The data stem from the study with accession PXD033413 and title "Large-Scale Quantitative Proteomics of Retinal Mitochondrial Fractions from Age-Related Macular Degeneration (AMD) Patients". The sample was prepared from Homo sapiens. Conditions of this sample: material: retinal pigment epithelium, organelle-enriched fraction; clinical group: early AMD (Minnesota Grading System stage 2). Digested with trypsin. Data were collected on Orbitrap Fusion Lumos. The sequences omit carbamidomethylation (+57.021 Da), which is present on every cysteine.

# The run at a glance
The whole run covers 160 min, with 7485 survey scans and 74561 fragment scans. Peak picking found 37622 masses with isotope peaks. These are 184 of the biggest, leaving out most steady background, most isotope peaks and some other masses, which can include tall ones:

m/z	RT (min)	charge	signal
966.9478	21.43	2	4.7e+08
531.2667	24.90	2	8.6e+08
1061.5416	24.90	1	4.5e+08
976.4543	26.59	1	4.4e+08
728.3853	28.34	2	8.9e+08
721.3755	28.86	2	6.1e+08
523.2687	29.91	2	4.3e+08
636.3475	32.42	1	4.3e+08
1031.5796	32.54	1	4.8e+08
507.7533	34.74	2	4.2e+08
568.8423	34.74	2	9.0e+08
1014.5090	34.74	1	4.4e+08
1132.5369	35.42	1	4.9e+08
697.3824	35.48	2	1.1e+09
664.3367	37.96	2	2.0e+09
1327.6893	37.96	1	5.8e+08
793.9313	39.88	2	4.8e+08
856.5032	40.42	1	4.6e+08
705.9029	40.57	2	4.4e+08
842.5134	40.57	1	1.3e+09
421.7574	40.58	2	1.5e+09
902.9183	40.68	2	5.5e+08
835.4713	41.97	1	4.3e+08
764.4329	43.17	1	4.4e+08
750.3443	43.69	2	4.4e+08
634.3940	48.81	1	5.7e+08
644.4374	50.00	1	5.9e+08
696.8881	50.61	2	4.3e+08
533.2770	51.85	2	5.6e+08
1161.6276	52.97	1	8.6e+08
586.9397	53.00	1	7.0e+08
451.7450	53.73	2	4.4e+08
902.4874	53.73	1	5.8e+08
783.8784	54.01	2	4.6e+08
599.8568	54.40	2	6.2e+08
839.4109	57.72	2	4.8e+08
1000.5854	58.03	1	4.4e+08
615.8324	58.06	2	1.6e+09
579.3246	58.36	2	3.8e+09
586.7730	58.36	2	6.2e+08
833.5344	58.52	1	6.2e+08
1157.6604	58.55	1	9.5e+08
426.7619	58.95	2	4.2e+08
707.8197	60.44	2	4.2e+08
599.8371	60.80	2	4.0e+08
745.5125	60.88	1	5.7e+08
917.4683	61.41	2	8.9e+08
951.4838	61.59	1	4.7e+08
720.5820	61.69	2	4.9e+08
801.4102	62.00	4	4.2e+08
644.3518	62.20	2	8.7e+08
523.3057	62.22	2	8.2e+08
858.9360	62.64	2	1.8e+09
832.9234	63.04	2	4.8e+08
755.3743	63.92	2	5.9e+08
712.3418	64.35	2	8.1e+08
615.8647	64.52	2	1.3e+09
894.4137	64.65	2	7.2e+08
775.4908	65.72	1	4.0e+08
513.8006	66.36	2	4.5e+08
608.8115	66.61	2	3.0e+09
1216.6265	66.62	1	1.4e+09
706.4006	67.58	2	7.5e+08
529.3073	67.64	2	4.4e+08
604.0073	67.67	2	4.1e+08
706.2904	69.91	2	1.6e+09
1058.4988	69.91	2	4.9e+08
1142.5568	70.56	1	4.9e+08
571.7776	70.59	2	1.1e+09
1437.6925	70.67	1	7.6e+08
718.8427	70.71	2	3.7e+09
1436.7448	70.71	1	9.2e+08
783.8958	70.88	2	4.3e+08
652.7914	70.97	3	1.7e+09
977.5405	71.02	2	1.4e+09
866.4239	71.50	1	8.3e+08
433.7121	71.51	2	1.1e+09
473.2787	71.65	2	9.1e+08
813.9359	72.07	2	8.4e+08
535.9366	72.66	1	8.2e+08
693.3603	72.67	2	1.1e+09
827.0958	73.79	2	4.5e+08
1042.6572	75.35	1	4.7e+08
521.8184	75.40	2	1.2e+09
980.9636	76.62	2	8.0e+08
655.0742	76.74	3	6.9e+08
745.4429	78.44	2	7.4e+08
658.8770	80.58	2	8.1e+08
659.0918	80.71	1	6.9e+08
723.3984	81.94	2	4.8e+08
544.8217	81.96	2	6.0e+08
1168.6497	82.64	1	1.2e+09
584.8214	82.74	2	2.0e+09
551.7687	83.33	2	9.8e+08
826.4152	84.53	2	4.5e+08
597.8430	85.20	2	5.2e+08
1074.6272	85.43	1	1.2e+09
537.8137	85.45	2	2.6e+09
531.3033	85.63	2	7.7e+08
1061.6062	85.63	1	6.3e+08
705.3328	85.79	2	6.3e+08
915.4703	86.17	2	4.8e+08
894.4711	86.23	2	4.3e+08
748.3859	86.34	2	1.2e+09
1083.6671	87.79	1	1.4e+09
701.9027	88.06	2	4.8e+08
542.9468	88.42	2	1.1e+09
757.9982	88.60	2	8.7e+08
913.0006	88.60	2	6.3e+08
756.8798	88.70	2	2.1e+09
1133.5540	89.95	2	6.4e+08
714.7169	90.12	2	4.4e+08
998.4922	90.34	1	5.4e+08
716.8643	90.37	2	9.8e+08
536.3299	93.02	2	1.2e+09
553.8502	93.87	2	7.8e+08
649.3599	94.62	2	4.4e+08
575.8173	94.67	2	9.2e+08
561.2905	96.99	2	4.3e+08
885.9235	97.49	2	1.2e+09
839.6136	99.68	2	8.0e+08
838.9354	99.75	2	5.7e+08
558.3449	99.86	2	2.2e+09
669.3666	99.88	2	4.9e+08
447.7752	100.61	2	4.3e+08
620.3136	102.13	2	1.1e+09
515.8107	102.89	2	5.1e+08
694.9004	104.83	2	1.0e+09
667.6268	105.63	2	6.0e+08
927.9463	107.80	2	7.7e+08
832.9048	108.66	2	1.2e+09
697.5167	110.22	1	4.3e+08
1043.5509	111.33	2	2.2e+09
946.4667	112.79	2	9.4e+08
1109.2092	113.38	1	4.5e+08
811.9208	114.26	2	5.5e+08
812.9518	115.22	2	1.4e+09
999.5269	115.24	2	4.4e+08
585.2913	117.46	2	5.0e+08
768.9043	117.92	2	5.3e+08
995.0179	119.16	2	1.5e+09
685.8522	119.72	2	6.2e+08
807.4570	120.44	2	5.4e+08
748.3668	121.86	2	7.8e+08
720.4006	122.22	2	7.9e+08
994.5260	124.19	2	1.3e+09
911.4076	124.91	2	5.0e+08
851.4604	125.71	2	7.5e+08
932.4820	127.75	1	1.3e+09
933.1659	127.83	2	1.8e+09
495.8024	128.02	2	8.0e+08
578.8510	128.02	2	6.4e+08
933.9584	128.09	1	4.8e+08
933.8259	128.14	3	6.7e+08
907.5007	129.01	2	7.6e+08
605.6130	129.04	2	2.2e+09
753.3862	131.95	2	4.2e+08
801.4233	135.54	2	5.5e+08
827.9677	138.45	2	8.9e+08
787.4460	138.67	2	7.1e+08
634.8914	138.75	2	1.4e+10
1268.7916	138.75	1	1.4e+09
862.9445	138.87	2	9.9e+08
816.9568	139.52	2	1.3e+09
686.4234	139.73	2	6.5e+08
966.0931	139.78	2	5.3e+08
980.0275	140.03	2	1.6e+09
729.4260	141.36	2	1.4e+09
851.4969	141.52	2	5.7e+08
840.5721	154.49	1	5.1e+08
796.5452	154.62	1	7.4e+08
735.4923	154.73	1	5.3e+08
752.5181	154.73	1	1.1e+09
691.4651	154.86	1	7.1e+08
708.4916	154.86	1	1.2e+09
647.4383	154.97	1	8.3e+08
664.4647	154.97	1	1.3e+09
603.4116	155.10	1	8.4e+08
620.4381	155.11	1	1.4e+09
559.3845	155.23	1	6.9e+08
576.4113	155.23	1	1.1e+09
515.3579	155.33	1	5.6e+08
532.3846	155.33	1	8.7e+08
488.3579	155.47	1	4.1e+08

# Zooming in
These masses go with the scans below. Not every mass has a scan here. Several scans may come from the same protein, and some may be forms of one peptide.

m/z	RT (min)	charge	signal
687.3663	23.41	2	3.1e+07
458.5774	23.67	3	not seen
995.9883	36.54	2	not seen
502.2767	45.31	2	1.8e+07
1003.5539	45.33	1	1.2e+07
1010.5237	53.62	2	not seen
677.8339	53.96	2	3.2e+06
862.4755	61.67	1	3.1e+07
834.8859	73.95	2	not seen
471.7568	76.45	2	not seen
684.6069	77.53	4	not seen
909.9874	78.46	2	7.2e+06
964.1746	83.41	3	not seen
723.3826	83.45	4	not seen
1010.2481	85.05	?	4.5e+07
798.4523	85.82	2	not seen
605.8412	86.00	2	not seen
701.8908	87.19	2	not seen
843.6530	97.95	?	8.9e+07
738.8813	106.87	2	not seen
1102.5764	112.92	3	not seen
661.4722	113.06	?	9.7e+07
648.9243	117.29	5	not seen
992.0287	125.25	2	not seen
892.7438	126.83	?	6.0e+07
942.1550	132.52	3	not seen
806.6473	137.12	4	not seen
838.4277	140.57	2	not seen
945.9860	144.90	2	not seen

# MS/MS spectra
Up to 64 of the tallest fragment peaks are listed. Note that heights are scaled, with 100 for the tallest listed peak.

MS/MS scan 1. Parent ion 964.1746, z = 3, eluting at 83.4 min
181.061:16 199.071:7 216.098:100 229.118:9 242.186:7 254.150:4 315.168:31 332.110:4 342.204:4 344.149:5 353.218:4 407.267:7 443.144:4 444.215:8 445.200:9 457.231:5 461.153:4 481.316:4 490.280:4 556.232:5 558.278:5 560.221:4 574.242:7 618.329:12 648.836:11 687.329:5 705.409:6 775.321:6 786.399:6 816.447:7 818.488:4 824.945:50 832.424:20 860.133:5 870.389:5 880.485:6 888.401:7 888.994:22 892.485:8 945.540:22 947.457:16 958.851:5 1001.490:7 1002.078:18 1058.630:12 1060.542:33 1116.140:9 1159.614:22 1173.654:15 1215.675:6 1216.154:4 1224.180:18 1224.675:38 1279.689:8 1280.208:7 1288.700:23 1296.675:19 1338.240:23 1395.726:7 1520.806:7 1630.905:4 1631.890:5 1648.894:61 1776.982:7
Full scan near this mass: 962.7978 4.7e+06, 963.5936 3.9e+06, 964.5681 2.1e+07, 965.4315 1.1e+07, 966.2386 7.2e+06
Assigned peaks: 618.33 [y_5]; 832.42 [y_7]; 947.46 [y_8]; 1060.54 [y_9]; 1159.61 [y_10]; 1296.68 [y_11]; 648.84 [y_11^2]; 1395.73 [y_12]; 1648.89 [y_15]; 824.95 [y_15^2]; 1776.98 [y_16]; 888.99 [y_16^2]; 945.54 [y_17^2]; 1002.08 [y_18^2]; 1058.63 [y_19^2]; 1116.14 [y_20^2]; 1173.65 [y_21^2]; 1224.18 [y_22^2]; 1288.70 [y_23^2]; 1338.24 [y_24^2]; 216.10 [b_2]; 315.17 [b_3]; 444.22 [b_4]; 775.32 [b_7]; 888.40 [b_8]; 1001.49 [b_9]; 445.20 [y_4-NH3]; 816.45 [y_15-NH3^2]; 880.49 [y_16-NH3^2]; 1215.68 [y_22-NH3^2]; 1279.69 [y_23-H2O^2]; 199.07 [b_2-NH3]; 870.39 [b_8-H2O]; 1224.68 [b_11-H2O]; 332.11 [internal TDD]; 342.20 [internal DLI]; 344.15 [internal DDL]
What it could be: {"SQVETDDLILKPGVVHVIDVDRGEEK": "99%"}

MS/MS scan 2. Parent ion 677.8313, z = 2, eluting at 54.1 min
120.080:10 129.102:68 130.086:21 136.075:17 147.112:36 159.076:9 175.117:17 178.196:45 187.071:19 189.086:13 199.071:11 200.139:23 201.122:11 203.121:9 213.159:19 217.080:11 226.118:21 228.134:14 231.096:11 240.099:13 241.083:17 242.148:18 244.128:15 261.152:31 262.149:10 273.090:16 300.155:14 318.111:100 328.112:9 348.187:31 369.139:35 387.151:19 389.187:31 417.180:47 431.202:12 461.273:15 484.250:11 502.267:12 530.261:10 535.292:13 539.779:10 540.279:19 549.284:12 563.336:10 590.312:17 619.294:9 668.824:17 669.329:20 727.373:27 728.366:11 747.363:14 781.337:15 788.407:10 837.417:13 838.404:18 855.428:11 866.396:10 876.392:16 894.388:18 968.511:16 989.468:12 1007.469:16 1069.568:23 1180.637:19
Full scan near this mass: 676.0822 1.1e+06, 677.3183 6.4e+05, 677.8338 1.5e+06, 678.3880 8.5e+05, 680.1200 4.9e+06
Assigned peaks: 147.11 [y_1]; 261.15 [y_2]; 348.19 [y_3]; 461.27 [y_4]; 590.31 [y_5]; 727.37 [y_6]; 855.43 [y_7]; 968.51 [y_8]; 387.15 [b_3]; 894.39 [b_7]; 1007.47 [b_8]; 129.10 [y_1-H2O]; 130.09 [y_1-NH3]; 244.13 [y_2-NH3]; 837.42 [y_7-H2O]; 838.40 [y_7-NH3]; 539.78 [y_9-H2O^2]; 540.28 [y_9-NH3^2]; 241.08 [b_2-H2O]; 369.14 [b_3-H2O]; 876.39 [b_7-H2O]; 989.47 [b_8-H2O]; 231.10 [a_2]; 866.40 [a_7]; 668.82 [precursor-H2O^2]; 669.33 [precursor-NH3^2]
What it could be: {"EEQLQHEISNK": "99%"}

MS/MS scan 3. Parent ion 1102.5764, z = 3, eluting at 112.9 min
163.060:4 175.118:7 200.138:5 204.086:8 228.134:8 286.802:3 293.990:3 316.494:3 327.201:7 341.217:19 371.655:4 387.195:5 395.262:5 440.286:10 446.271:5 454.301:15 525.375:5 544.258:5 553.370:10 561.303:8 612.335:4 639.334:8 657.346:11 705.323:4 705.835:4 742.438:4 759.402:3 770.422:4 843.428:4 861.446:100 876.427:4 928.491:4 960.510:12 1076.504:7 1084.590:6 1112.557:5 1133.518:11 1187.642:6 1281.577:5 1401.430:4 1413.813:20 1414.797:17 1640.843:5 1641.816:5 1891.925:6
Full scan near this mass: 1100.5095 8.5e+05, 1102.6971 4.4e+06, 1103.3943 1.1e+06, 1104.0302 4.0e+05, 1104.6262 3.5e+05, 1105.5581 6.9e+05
Assigned peaks: no assignments
What it could be: no confident match

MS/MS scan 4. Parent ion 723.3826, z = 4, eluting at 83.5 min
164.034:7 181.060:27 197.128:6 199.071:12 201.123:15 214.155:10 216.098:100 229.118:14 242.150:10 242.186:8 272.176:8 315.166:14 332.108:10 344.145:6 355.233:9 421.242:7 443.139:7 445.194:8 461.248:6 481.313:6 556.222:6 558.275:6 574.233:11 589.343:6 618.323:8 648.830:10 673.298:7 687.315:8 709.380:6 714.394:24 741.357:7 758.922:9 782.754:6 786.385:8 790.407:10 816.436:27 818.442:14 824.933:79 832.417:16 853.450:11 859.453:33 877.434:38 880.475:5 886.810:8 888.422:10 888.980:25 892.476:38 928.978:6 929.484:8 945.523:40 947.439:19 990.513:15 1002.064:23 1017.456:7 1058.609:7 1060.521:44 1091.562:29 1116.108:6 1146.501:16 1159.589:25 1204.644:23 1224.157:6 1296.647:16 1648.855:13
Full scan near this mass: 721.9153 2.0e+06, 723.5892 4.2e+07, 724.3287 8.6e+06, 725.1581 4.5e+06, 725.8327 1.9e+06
Same neutral mass as scan 1, in a different charge state and at about the same time. Recurring here: scan 1's y_11, y_11^2, y_15^2, y_16^2, y_17^2, y_18^2, y_19^2 and y_22^2.
Assigned peaks: 618.32 [y_5]; 832.42 [y_7]; 947.44 [y_8]; 1060.52 [y_9]; 1159.59 [y_10]; 1296.65 [y_11]; 648.83 [y_11^2]; 1648.86 [y_15]; 824.93 [y_15^2]; 888.98 [y_16^2]; 945.52 [y_17^2]; 1002.06 [y_18^2]; 1058.61 [y_19^2]; 1116.11 [y_20^2]; 782.75 [y_21^3]; 1224.16 [y_22^2]; 816.44 [y_22^3]; 859.45 [y_23^3]; 892.48 [y_24^3]; 216.10 [b_2]; 315.17 [b_3]; 445.19 [y_4-NH3]; 880.48 [y_16-NH3^2]; 199.07 [b_2-NH3]; 201.12 [internal VE-CO]; 229.12 [internal VE]; 242.19 [internal LK]; 332.11 [internal TDD]; 344.15 [internal DDL]; 589.34 [internal PGVVHV]
What it could be: {"SQVETDDLILKPGVVHVIDVDRGEEK": "99%"}
Apparently also in the isolation window: QLLTLSSELSQAR [z=2] - 242.15 [b_2]; 355.23 [b_3]; 461.25 [y_4]; 790.41 [y_7]; 877.43 [y_8]; 990.51 [y_9]; 1091.56 [y_10]; 1204.64 [y_11]

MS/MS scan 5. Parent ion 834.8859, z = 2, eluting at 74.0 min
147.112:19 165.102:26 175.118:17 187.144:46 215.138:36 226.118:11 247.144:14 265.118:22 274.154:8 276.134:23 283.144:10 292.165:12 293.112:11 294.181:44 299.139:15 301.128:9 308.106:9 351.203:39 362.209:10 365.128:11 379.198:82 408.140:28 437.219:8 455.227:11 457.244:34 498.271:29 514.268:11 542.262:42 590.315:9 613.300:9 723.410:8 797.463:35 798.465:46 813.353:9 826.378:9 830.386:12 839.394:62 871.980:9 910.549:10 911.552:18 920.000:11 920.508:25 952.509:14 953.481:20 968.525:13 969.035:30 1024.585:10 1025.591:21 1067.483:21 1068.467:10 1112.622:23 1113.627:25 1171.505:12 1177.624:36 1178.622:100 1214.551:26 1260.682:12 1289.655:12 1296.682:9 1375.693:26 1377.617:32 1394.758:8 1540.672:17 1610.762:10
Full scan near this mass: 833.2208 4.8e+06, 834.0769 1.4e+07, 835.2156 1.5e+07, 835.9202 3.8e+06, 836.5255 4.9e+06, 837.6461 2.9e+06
Assigned peaks: 147.11 [y_1]; 294.18 [y_2]; 498.27 [y_4]; 613.30 [y_5]; 839.39 [y_7]; 1067.48 [y_9]; 1214.55 [y_10]; 1377.62 [y_11]; 1540.67 [y_12]; 292.17 [b_2]; 455.23 [b_3]; 830.39 [b_6]; 1171.51 [b_9]; 274.15 [b_2-H2O]; 437.22 [b_3-H2O]; 813.35 [b_6-NH3]; 826.38 [precursor-NH3^2]
What it could be: {"KYYFNNPEDGFFK": "99%"}
Apparently also in the isolation window: YEDFSNLGTTHLLR [z=2] - 175.12 [y_1]; 293.11 [b_2]; 408.14 [b_3]; 797.46 [y_7]; 910.55 [y_8]; 1024.59 [y_9]

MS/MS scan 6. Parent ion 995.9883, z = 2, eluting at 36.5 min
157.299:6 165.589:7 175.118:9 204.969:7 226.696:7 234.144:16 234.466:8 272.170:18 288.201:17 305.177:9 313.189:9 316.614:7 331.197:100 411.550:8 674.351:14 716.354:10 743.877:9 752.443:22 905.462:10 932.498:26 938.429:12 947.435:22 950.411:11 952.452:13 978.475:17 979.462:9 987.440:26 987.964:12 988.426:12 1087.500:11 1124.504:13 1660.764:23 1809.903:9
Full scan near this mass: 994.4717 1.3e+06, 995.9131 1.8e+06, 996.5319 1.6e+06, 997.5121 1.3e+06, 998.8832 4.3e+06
Assigned peaks: 234.14 [y_2]; 331.20 [y_3]; 988.43 [b_9]; 1087.50 [b_10]; 1660.76 [b_15]; 313.19 [y_3-H2O]
What it could be: {"NGSDDQDKKVETLMVPSK": "60%", "none of these": "40%"}

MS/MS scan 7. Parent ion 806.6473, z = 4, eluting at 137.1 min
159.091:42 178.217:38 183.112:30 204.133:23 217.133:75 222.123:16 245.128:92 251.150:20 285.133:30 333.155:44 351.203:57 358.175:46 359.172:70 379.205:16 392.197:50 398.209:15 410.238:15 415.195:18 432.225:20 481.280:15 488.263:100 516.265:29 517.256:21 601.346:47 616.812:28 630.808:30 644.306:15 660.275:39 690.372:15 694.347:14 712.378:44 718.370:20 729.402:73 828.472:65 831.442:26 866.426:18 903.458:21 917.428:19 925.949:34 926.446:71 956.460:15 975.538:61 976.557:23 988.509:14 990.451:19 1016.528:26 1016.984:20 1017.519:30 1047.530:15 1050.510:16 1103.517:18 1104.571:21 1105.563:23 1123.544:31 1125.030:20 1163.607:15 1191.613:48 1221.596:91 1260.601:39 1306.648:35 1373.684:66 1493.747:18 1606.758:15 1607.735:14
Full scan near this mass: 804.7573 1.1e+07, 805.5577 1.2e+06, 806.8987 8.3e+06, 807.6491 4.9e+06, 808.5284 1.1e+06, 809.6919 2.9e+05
Assigned peaks: 204.13 [y_2]; 351.20 [y_3]; 488.26 [y_4]; 601.35 [y_5]; 729.40 [y_6]; 828.47 [y_7]; 975.54 [y_8]; 1104.57 [y_9]; 1191.61 [y_10]; 1306.65 [y_11]; 1606.76 [y_13]; 925.95 [y_15^2]; 358.18 [b_3]; 415.20 [b_4]; 644.31 [b_6]; 1123.54 [b_10]; 1260.60 [b_11]; 630.81 [b_11^2]; 1373.68 [b_12]; 866.43 [b_15^2]; 1016.98 [b_17^2]; 1125.03 [b_19^2]; 712.38 [y_6-NH3]; 917.43 [y_15-NH3^2]; 1105.56 [b_10-H2O]; 183.11 [a_2]; 217.13 [internal PF-CO]; 245.13 [internal PF]; 251.15 [internal IH]; 285.13 [internal HF]; 333.16 [internal FGQ]; 359.17 [internal PFN]; 379.21 [internal IHQ]; 432.23 [internal VFGQ]; 516.27 [internal IHQH]; 660.28 [internal PFNWD]; 159.09 [imm(W)]; 926.45 [y_15^2 13C]
What it could be: {"(pyro)-QVFGQTTIHQHIPFNWDSEFVQLHFGK": "99%"}

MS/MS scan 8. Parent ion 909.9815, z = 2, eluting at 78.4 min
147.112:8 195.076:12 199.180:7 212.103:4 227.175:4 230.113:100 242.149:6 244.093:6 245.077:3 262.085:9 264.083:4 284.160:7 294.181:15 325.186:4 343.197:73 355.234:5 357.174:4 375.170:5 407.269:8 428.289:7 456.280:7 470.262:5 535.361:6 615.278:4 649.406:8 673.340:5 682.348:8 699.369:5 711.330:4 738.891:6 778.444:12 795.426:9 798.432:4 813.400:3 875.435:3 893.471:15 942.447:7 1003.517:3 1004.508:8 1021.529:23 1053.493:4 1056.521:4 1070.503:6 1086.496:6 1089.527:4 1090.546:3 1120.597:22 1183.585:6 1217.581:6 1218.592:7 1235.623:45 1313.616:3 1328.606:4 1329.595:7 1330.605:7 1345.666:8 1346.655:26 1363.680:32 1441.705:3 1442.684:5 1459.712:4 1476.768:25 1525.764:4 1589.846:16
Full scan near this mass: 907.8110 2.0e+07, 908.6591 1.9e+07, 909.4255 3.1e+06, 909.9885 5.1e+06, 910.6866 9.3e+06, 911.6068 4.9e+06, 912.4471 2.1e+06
Assigned peaks: 147.11 [y_1]; 294.18 [y_2]; 407.27 [y_3]; 535.36 [y_4]; 649.41 [y_5]; 778.44 [y_6]; 893.47 [y_7]; 1021.53 [y_8]; 1120.60 [y_9]; 1235.62 [y_10]; 1363.68 [y_11]; 682.35 [y_11^2]; 1476.77 [y_12]; 738.89 [y_12^2]; 1589.85 [y_13]; 795.43 [y_13^2]; 230.11 [b_2]; 343.20 [b_3]; 456.28 [b_4]; 699.37 [b_6]; 798.43 [b_7]; 1525.76 [b_13]; 1003.52 [y_8-H2O]; 1004.51 [y_8-NH3]; 1218.59 [y_10-NH3]; 1345.67 [y_11-H2O]; 1346.66 [y_11-NH3]; 673.34 [y_11-H2O^2]; 212.10 [b_2-H2O]; 325.19 [b_3-H2O]; 428.29 [a_4]; 199.18 [internal LL-CO]; 227.18 [internal LL]; 242.15 [internal QL]; 244.09 [internal QD]; 245.08 [internal DE]; 355.23 [internal QLL]; 357.17 [internal LQD]; 470.26 [internal LLQD]
What it could be: {"TQLLQDVQDENKLFK": "99%"}

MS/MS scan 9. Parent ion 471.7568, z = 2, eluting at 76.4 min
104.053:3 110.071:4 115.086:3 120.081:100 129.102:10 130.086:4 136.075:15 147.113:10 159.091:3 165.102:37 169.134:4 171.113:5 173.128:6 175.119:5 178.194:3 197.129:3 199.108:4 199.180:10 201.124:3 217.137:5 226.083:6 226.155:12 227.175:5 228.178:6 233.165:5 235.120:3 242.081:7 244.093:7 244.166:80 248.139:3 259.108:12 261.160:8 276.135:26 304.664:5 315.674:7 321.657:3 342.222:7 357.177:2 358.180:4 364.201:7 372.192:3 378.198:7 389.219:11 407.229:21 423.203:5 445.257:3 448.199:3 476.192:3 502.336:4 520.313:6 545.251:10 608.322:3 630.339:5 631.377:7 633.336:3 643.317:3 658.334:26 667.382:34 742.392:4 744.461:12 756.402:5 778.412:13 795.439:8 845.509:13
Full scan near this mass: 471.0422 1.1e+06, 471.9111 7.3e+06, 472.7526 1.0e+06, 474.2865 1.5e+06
Assigned peaks: 147.11 [y_1]; 244.17 [y_2]; 407.23 [y_3]; 520.31 [y_4]; 667.38 [y_5]; 795.44 [y_6]; 276.14 [b_2]; 423.20 [b_3]; 129.10 [y_1-H2O]; 130.09 [y_1-NH3]; 226.16 [y_2-H2O]; 389.22 [y_3-H2O]; 778.41 [y_6-NH3]; 259.11 [b_2-NH3]; 248.14 [a_2]; 233.17 [internal FL-CO]; 261.16 [internal FL]; 120.08 [imm(F)]; 136.08 [imm(Y)]
What it could be: {"FQFLYPK": "99%"}

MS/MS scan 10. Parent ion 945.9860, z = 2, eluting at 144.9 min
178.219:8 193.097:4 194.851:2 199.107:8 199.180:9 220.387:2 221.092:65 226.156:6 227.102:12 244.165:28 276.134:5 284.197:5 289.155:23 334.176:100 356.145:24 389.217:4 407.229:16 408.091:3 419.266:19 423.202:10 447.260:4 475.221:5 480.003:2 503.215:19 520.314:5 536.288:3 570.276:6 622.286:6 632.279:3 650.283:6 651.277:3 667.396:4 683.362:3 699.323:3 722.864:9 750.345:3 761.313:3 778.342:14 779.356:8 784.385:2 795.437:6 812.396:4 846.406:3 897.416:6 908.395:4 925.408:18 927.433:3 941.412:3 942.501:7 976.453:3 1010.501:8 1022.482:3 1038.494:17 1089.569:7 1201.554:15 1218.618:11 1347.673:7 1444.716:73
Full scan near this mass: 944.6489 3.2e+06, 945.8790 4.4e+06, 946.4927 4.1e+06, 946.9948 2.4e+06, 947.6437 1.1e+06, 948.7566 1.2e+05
Compared with scan 9, this peptide measures about 948.46 Da heavier. The peaks in common include scan 9's y_2, y_3, y_4 and y_6.
Assigned peaks: 244.17 [y_2]; 407.23 [y_3]; 520.31 [y_4]; 795.44 [y_6]; 942.50 [y_7]; 1089.57 [y_8]; 1218.62 [y_9]; 1347.67 [y_10]; 1444.72 [y_11]; 722.86 [y_11^2]; 221.09 [b_2]; 334.18 [b_3]; 447.26 [b_4]; 226.16 [y_2-H2O]; 389.22 [y_3-H2O]; 784.39 [b_7-H2O]; 193.10 [a_2]; 419.27 [a_4]; 199.11 [internal PE-CO]; 227.10 [internal PE]; 276.13 [internal FQ]; 284.20 [internal GLI]; 356.15 [internal PEE]; 423.20 [internal FFQ]; 503.22 [internal PEEF]; 536.29 [internal FQFL]; 650.28 [internal PEEFF]; 778.34 [internal PEEFFQ]
What it could be: {"YGLIPEEFFQFLYPK": "99%"}

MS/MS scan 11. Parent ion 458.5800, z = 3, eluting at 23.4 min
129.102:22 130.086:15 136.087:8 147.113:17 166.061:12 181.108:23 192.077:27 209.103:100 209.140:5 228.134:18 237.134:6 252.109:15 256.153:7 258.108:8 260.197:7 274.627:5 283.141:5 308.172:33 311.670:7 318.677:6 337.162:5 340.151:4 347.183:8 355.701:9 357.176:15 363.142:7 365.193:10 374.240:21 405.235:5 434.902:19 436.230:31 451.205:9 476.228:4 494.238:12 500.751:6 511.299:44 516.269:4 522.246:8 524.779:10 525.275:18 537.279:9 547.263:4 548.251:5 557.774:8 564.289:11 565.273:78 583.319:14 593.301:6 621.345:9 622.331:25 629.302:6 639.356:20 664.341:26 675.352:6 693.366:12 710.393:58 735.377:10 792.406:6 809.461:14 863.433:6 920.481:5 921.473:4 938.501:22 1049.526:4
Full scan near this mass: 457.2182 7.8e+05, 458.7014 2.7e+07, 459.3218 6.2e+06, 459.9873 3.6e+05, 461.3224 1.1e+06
Assigned peaks: 147.11 [y_1]; 260.20 [y_2]; 374.24 [y_3]; 511.30 [y_4]; 256.15 [y_4^2]; 639.36 [y_5]; 710.39 [y_6]; 355.70 [y_6^2]; 809.46 [y_7]; 405.24 [y_7^2]; 938.50 [y_8]; 583.32 [y_10^2]; 434.90 [y_11^3]; 209.10 [b_2]; 308.17 [b_3]; 436.23 [b_4]; 565.27 [b_5]; 283.14 [b_5^2]; 664.34 [b_6]; 735.38 [b_7]; 863.43 [b_8]; 500.75 [b_9^2]; 557.77 [b_10^2]; 129.10 [y_1-H2O]; 130.09 [y_1-NH3]; 622.33 [y_5-NH3]; 311.67 [y_5-NH3^2]; 693.37 [y_6-NH3]; 347.18 [y_6-NH3^2]; 921.47 [y_8-NH3]; 524.78 [y_9-H2O^2]; 525.28 [y_9-NH3^2]; 547.26 [b_5-H2O]; 548.25 [b_5-NH3]; 274.63 [b_5-NH3^2]; 181.11 [a_2]; 537.28 [a_5]; 209.14 [internal HV-CO]; 228.13 [internal VQ]; 237.13 [internal HV]; 252.11 [internal HN]; 258.11 [internal QE]; 337.16 [internal AQH]; 357.18 [internal VQE]; 365.19 [internal HVQ]; 451.21 [internal AQHN]; 494.24 [internal HVQE]
What it could be: {"AHVQEVAQHNLK": "99%"}

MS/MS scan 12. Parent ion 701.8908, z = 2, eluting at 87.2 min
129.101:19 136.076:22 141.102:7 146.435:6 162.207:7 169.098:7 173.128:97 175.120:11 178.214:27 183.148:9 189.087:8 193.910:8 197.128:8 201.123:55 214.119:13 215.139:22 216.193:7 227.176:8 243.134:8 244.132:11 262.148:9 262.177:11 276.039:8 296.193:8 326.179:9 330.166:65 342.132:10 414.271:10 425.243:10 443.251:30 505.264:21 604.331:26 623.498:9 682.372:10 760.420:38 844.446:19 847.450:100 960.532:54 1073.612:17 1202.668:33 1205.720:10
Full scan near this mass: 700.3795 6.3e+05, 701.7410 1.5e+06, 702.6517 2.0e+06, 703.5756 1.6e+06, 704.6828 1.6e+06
Assigned peaks: no assignments
What it could be: unknown

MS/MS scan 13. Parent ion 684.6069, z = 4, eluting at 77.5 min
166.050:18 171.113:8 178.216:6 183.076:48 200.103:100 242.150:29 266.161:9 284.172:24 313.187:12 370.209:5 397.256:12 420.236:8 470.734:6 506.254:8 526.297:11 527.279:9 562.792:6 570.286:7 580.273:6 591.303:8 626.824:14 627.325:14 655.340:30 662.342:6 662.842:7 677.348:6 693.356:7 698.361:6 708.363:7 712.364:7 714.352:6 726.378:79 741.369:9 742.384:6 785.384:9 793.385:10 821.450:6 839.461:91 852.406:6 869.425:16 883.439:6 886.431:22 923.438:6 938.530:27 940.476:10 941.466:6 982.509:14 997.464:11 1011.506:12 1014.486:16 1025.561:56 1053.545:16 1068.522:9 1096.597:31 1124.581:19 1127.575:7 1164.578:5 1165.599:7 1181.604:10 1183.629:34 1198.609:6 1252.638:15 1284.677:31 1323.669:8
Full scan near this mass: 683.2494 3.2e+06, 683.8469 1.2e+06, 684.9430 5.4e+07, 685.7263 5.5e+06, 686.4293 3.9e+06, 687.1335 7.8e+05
Assigned peaks: 284.17 [y_2]; 397.26 [y_3]; 526.30 [y_4]; 655.34 [y_5]; 726.38 [y_6]; 839.46 [y_7]; 420.24 [y_7^2]; 938.53 [y_8]; 1025.56 [y_9]; 1096.60 [y_10]; 1183.63 [y_11]; 1284.68 [y_12]; 742.38 [y_14^2]; 200.10 [b_2]; 313.19 [b_3]; 470.73 [b_8^2]; 1068.52 [b_9]; 1181.60 [b_10]; 591.30 [b_10^2]; 1252.64 [b_11]; 626.82 [b_11^2]; 1323.67 [b_12]; 662.34 [b_12^2]; 266.16 [y_2-H2O]; 708.36 [y_6-H2O]; 821.45 [y_7-H2O]; 183.08 [b_2-NH3]; 698.36 [b_6-H2O]; 923.44 [b_8-NH3]; 1164.58 [b_10-NH3]; 242.15 [internal QI]; 370.21 [internal QIQ]; 627.33 [b_11^2 13C]; 662.84 [b_12^2 13C]
What it could be: {"AQIQQFHSQIAAQTSASVLAEELHK": "99%"}

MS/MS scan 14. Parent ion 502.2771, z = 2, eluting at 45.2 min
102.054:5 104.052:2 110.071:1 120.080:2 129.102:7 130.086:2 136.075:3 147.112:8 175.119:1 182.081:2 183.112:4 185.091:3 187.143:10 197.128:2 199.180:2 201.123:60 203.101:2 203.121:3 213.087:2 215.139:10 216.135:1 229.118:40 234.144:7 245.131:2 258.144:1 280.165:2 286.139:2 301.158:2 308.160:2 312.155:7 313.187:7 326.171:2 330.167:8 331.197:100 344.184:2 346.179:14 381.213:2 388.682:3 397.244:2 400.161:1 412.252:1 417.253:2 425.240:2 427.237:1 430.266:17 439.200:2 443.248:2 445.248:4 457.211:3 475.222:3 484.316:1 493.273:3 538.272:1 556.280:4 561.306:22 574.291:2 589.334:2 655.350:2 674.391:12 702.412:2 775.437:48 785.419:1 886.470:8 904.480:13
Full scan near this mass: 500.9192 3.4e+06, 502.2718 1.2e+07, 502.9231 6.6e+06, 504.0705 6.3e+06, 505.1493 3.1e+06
Assigned peaks: 147.11 [y_1]; 234.14 [y_2]; 331.20 [y_3]; 430.27 [y_4]; 561.31 [y_5]; 674.39 [y_6]; 775.44 [y_7]; 904.48 [y_8]; 229.12 [b_2]; 330.17 [b_3]; 443.25 [b_4]; 574.29 [b_5]; 129.10 [y_1-H2O]; 130.09 [y_1-NH3]; 216.14 [y_2-H2O]; 313.19 [y_3-H2O]; 412.25 [y_4-H2O]; 886.47 [y_8-H2O]; 312.16 [b_3-H2O]; 425.24 [b_4-H2O]; 556.28 [b_5-H2O]; 655.35 [b_6-H2O]; 201.12 [a_2]; 493.27 [precursor-H2O^2]; 185.09 [internal PS]; 187.14 [internal TL-CO]; 197.13 [internal VP]; 215.14 [internal TL]; 245.13 [internal LM]; 346.18 [internal TLM]; 445.25 [internal TLMV]; 475.22 [internal ETLM]; 102.05 [imm(E)]; 104.05 [imm(M)]
What it could be: {"VETLMVPSK": "99%"}

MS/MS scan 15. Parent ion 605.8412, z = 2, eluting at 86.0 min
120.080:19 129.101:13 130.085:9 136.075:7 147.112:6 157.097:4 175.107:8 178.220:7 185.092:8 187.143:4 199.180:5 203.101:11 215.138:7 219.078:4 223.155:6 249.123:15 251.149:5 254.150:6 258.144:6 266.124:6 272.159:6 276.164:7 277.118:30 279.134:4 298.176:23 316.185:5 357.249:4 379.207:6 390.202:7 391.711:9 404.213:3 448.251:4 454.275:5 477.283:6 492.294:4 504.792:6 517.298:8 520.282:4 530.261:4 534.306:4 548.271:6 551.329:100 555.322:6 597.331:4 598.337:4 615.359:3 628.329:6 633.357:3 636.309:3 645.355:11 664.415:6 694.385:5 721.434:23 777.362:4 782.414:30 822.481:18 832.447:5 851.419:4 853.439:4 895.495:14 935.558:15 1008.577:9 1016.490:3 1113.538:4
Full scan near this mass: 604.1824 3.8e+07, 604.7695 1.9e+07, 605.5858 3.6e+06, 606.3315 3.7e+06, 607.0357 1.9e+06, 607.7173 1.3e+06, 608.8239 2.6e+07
Assigned peaks: 147.11 [y_1]; 404.21 [y_3]; 517.30 [y_4]; 645.36 [y_5]; 782.41 [y_6]; 391.71 [y_6^2]; 895.50 [y_7]; 448.25 [y_7^2]; 1008.58 [y_8]; 504.79 [y_8^2]; 555.32 [y_9^2]; 203.10 [b_2]; 316.19 [b_3]; 694.39 [b_6]; 129.10 [y_1-H2O]; 130.09 [y_1-NH3]; 258.14 [y_2-H2O]; 628.33 [y_5-NH3]; 185.09 [b_2-H2O]; 298.18 [b_3-H2O]; 175.11 [a_2]; 597.33 [precursor-NH3^2]; 379.21 [internal IHQ]; 492.29 [internal LIHQ]
What it could be: {"TTLIHQLQEK": "99%"}

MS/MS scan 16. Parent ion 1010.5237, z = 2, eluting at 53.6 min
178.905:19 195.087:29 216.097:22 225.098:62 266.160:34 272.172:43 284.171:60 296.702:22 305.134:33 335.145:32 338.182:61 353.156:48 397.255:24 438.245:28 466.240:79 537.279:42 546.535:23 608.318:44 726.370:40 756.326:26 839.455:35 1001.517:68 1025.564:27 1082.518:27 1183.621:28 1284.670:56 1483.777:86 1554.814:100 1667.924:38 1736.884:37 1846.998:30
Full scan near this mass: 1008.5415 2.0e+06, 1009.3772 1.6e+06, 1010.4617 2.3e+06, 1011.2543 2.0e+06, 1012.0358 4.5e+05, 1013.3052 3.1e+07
Against scan 13, this peptide measures about 715.37 Da lighter. Shared peaks include scan 13's y_2, y_3, y_6, y_7, y_9, y_11 and y_12. Moved by the same mass: scan 13's b_9 to 353.16 (b_3 here), b_10 to 466.24 (b_4 here), b_11 to 537.28 (b_5 here), b_12 to 608.32 (b_6 here).
Assigned peaks: 284.17 [y_2]; 397.26 [y_3]; 726.37 [y_6]; 839.46 [y_7]; 1025.56 [y_9]; 1183.62 [y_11]; 1284.67 [y_12]; 1483.78 [y_14]; 1554.81 [y_15]; 225.10 [b_2]; 353.16 [b_3]; 466.24 [b_4]; 537.28 [b_5]; 608.32 [b_6]; 1082.52 [b_11]; 1736.88 [b_17]; 266.16 [y_2-H2O]; 335.15 [b_3-H2O]; 438.25 [a_4]; 1001.52 [precursor-H2O^2]; 216.10 [internal SQ]
What it could be: {"HSQIAAQTSASVLAEELHK": "99%"}

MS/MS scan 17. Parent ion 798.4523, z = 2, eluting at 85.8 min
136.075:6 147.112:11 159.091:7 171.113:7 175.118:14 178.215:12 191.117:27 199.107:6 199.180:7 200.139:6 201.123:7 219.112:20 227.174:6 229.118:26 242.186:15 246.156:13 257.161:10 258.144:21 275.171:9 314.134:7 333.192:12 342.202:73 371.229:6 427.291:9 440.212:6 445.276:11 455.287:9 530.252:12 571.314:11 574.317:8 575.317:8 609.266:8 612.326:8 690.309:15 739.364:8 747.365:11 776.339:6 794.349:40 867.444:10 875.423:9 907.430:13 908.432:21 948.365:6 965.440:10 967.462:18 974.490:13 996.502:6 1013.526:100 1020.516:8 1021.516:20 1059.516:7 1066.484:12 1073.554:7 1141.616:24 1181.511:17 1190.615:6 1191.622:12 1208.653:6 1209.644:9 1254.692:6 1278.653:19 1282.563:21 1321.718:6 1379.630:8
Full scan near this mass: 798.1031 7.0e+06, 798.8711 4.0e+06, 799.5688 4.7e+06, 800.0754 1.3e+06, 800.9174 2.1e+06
Assigned peaks: 147.11 [y_1]; 275.17 [y_2]; 445.28 [y_4]; 574.32 [y_5]; 1013.53 [y_9]; 1141.62 [y_10]; 571.31 [y_10^2]; 1254.69 [y_11]; 229.12 [b_2]; 342.20 [b_3]; 455.29 [b_4]; 1208.65 [b_11]; 1321.72 [b_12]; 257.16 [y_2-H2O]; 258.14 [y_2-NH3]; 371.23 [y_3-NH3]; 996.50 [y_9-NH3]; 1191.62 [b_11-NH3]; 201.12 [a_2]; 427.29 [a_4]; 440.21 [internal PDQV]
What it could be: {"IDLLKPDQVEGIQK": "99%"}

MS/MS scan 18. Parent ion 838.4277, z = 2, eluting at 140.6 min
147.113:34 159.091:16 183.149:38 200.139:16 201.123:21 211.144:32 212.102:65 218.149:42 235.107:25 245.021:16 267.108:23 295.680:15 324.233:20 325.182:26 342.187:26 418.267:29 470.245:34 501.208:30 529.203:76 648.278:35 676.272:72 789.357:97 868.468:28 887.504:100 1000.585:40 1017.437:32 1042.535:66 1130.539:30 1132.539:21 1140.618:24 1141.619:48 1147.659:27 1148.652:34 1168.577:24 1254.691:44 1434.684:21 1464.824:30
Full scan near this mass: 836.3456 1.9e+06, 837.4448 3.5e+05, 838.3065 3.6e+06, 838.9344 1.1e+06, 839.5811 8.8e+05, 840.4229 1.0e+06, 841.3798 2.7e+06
Assigned peaks: no assignments
What it could be: none found

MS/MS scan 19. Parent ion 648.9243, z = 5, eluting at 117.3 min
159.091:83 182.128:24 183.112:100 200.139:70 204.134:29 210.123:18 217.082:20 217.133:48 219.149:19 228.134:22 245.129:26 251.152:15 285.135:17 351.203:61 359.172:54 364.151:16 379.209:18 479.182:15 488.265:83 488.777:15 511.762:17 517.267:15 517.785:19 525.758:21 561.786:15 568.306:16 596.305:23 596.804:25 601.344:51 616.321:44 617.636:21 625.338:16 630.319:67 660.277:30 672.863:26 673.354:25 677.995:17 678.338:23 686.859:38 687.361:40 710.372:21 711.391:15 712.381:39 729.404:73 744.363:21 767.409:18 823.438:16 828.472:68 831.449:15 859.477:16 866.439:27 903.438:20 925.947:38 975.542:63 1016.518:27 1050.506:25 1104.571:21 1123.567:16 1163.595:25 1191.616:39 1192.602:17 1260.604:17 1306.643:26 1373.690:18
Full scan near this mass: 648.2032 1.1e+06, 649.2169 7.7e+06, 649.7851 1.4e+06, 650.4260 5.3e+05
Against scan 7, this peptide measures about 17.03 Da heavier. Shared peaks include scan 7's y_4, y_5, y_6, y_7, y_8, y_10, y_11 and y_15^2.
Assigned peaks: 204.13 [y_2]; 351.20 [y_3]; 488.27 [y_4]; 601.34 [y_5]; 729.40 [y_6]; 828.47 [y_7]; 975.54 [y_8]; 1191.62 [y_10]; 1306.64 [y_11]; 925.95 [y_15^2]; 617.64 [y_15^3]; 228.13 [b_2]; 712.38 [y_6-NH3]; 210.12 [b_2-H2O]; 744.36 [b_7-H2O]; 561.79 [b_10-H2O^2]; 1260.60 [b_11-NH3]; 630.32 [b_11-H2O^2]; 1373.69 [b_12-NH3]; 686.86 [b_12-H2O^2]; 866.44 [b_15-NH3^2]; 200.14 [a_2]; 217.08 [internal SE]; 217.13 [internal PF-CO]; 245.13 [internal PF]; 251.15 [internal IH]; 285.14 [internal HF]; 359.17 [internal PFN]; 364.15 [internal SEF]; 379.21 [internal IHQ]; 660.28 [internal PFNWD]; 159.09 [imm(W)]; 687.36 [b_12-H2O^2 13C]
What it could be: {"QVFGQTTIHQHIPFNWDSEFVQLHFGK": "90%"}

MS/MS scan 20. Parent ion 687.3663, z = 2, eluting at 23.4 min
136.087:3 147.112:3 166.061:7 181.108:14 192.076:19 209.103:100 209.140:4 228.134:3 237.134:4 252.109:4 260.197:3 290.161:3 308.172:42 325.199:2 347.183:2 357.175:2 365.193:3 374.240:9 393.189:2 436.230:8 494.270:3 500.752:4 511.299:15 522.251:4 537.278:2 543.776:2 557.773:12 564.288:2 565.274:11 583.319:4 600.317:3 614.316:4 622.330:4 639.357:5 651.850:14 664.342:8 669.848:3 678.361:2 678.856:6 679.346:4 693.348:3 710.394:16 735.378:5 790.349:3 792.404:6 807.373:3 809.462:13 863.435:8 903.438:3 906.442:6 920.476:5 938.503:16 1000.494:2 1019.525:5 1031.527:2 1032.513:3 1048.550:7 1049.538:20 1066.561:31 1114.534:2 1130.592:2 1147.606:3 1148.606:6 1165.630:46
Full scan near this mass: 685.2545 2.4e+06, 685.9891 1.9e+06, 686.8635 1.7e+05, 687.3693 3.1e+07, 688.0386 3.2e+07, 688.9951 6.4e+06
The same neutral mass as scan 11, in a different charge state and at about the same time. The peaks in common include scan 11's y_2, y_3, y_4, y_5, y_6, y_7, y_8 and y_10^2.
Assigned peaks: 147.11 [y_1]; 260.20 [y_2]; 374.24 [y_3]; 511.30 [y_4]; 639.36 [y_5]; 710.39 [y_6]; 809.46 [y_7]; 938.50 [y_8]; 1066.56 [y_9]; 1165.63 [y_10]; 583.32 [y_10^2]; 651.85 [y_11^2]; 209.10 [b_2]; 308.17 [b_3]; 436.23 [b_4]; 565.27 [b_5]; 664.34 [b_6]; 735.38 [b_7]; 863.44 [b_8]; 1000.49 [b_9]; 500.75 [b_9^2]; 1114.53 [b_10]; 557.77 [b_10^2]; 614.32 [b_11^2]; 494.27 [y_4-NH3]; 622.33 [y_5-NH3]; 1048.55 [y_9-H2O]; 1049.54 [y_9-NH3]; 1148.61 [y_10-NH3]; 290.16 [b_3-H2O]; 181.11 [a_2]; 537.28 [a_5]; 678.36 [precursor-H2O^2]; 678.86 [precursor-NH3^2]; 209.14 [internal HV-CO]; 228.13 [internal VQ]; 237.13 [internal HV]; 252.11 [internal HN]; 357.18 [internal VQE]; 365.19 [internal HVQ]
What it could be: {"AHVQEVAQHNLK": "99%"}

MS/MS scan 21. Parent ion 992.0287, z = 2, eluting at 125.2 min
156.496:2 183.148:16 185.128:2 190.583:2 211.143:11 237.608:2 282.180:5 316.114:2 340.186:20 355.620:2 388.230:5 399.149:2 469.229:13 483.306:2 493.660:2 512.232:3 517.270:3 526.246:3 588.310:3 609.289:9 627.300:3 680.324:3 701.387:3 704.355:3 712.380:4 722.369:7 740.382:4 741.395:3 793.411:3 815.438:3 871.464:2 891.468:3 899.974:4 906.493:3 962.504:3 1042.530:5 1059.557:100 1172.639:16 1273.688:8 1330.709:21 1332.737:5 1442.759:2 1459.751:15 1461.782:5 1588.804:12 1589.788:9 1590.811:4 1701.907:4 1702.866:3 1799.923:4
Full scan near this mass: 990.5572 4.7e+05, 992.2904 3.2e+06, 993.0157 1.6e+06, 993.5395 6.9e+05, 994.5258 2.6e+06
Assigned peaks: 388.23 [y_3]; 517.27 [y_4]; 588.31 [y_5]; 701.39 [y_6]; 815.44 [y_7]; 962.50 [y_8]; 1059.56 [y_9]; 1172.64 [y_10]; 1273.69 [y_11]; 1330.71 [y_12]; 1459.75 [y_13]; 1588.80 [y_14]; 899.97 [y_16^2]; 185.13 [b_2]; 282.18 [b_3]; 1042.53 [y_9-NH3]; 793.41 [b_8-H2O]; 906.49 [b_9-H2O]; 183.15 [internal PL-CO]; 211.14 [internal PL]; 316.11 [internal EEG]; 340.19 [internal PLE]; 469.23 [internal PLEE]; 526.25 [internal PLEEG]; 627.30 [internal PLEEGT]
What it could be: {"IAPLEEGTLPFNLAEAQR(me)": "80%", "none of these": "20%"}

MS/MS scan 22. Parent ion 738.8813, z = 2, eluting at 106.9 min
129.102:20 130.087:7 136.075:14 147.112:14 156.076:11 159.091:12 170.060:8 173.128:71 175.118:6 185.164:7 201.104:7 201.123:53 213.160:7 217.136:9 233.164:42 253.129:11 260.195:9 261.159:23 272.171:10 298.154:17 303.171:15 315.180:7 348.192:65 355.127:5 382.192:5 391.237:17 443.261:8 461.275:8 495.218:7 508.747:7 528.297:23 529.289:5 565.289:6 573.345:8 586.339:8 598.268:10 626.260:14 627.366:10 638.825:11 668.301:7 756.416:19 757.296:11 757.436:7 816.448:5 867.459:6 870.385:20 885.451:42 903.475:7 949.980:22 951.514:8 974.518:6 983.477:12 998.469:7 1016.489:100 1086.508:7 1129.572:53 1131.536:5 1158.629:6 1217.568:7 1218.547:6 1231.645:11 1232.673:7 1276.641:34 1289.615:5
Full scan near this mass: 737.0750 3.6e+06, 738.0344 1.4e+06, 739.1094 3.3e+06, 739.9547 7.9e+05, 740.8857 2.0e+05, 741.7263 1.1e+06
Assigned peaks: 147.11 [y_1]; 260.20 [y_2]; 391.24 [y_3]; 528.30 [y_4]; 627.37 [y_5]; 885.45 [y_7]; 1016.49 [y_8]; 508.75 [y_8^2]; 1129.57 [y_9]; 565.29 [y_9^2]; 1276.64 [y_10]; 638.83 [y_10^2]; 201.12 [b_2]; 348.19 [b_3]; 461.28 [b_4]; 1217.57 [b_10]; 129.10 [y_1-H2O]; 130.09 [y_1-NH3]; 998.47 [y_8-H2O]; 443.26 [b_4-H2O]; 173.13 [a_2]; 233.16 [internal LF-CO]; 261.16 [internal LF]; 382.19 [internal HMI]; 495.22 [internal EEVH]
What it could be: {"SLFLMEEVHMIK": "99%"}

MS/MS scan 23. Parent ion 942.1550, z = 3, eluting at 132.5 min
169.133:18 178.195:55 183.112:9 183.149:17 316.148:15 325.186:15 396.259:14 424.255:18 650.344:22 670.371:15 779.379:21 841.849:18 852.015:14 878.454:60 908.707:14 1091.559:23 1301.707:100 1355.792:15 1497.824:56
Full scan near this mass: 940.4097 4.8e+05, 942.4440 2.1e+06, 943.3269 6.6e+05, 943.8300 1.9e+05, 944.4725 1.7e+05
Assigned peaks: 650.34 [y_6]; 779.38 [y_7]; 878.45 [y_8]; 1091.56 [y_10]; 1301.71 [y_12]; 1497.82 [y_14]; 316.15 [b_3]; 670.37 [b_7]; 183.11 [b_2-H2O]; 325.19 [internal PLN]; 424.26 [internal VPLN]
What it could be: {"LSDALAVEDDQVAPVPLNVVETSSSVR(me)": "35%", "none of these": "65%"}

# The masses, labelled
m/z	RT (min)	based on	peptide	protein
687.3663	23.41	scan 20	AHVQEVAQHNLK	KTN1
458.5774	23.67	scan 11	AHVQEVAQHNLK	KTN1
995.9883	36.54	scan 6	NGSDDQDKKVETLMVPSK (uncertain)	KTN1, if the peptide is right
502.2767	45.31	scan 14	VETLMVPSK	KTN1
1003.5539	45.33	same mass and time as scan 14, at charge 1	VETLMVPSK	KTN1
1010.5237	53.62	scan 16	HSQIAAQTSASVLAEELHK	KTN1
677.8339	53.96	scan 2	EEQLQHEISNK	KTN1
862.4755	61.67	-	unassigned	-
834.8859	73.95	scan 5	KYYFNNPEDGFFK	EMC3
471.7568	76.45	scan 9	FQFLYPK	ATP5PB
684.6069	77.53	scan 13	AQIQQFHSQIAAQTSASVLAEELHK	KTN1
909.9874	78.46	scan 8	TQLLQDVQDENKLFK	KTN1
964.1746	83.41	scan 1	SQVETDDLILKPGVVHVIDVDRGEEK	AQP4
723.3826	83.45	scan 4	SQVETDDLILKPGVVHVIDVDRGEEK	AQP4
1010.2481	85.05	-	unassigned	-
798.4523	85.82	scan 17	IDLLKPDQVEGIQK	KTN1
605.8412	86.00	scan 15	TTLIHQLQEK	KTN1
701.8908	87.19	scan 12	unassigned	-
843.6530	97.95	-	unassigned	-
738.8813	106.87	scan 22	SLFLMEEVHMIK	ABCC5
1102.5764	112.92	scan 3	unassigned	-
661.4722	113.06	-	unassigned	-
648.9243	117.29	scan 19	QVFGQTTIHQHIPFNWDSEFVQLHFGK	SLC25A13
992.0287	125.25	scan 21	IAPLEEGTLPFNLAEAQR(me) (uncertain)	SLC25A13, if the peptide is right
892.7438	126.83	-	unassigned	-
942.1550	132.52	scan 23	LSDALAVEDDQVAPVPLNVVETSSSVR(me) (only a guess)	KTN1, if the peptide is right
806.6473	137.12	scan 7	(pyro)-QVFGQTTIHQHIPFNWDSEFVQLHFGK	SLC25A13
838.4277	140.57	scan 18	unassigned	-
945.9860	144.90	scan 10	YGLIPEEFFQFLYPK	ATP5PB

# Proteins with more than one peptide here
- Scans 2, 8, 11, 13, 14, 15, 16, 17 and 20: 8 peptides of Kinectin (KTN1, Q86UP2). These scans cover residues 181-189, 252-265, 328-337, 583-607, 686-696, 909-920 and 960-974 of its 1357 residues. Scans 6 and 23 may belong here too.
- Scans 9 and 10: 2 peptides of ATP synthase peripheral stalk subunit b, mitochondrial (ATP5PB, P24539). These scans cover residues 56-70 of its 256 residues.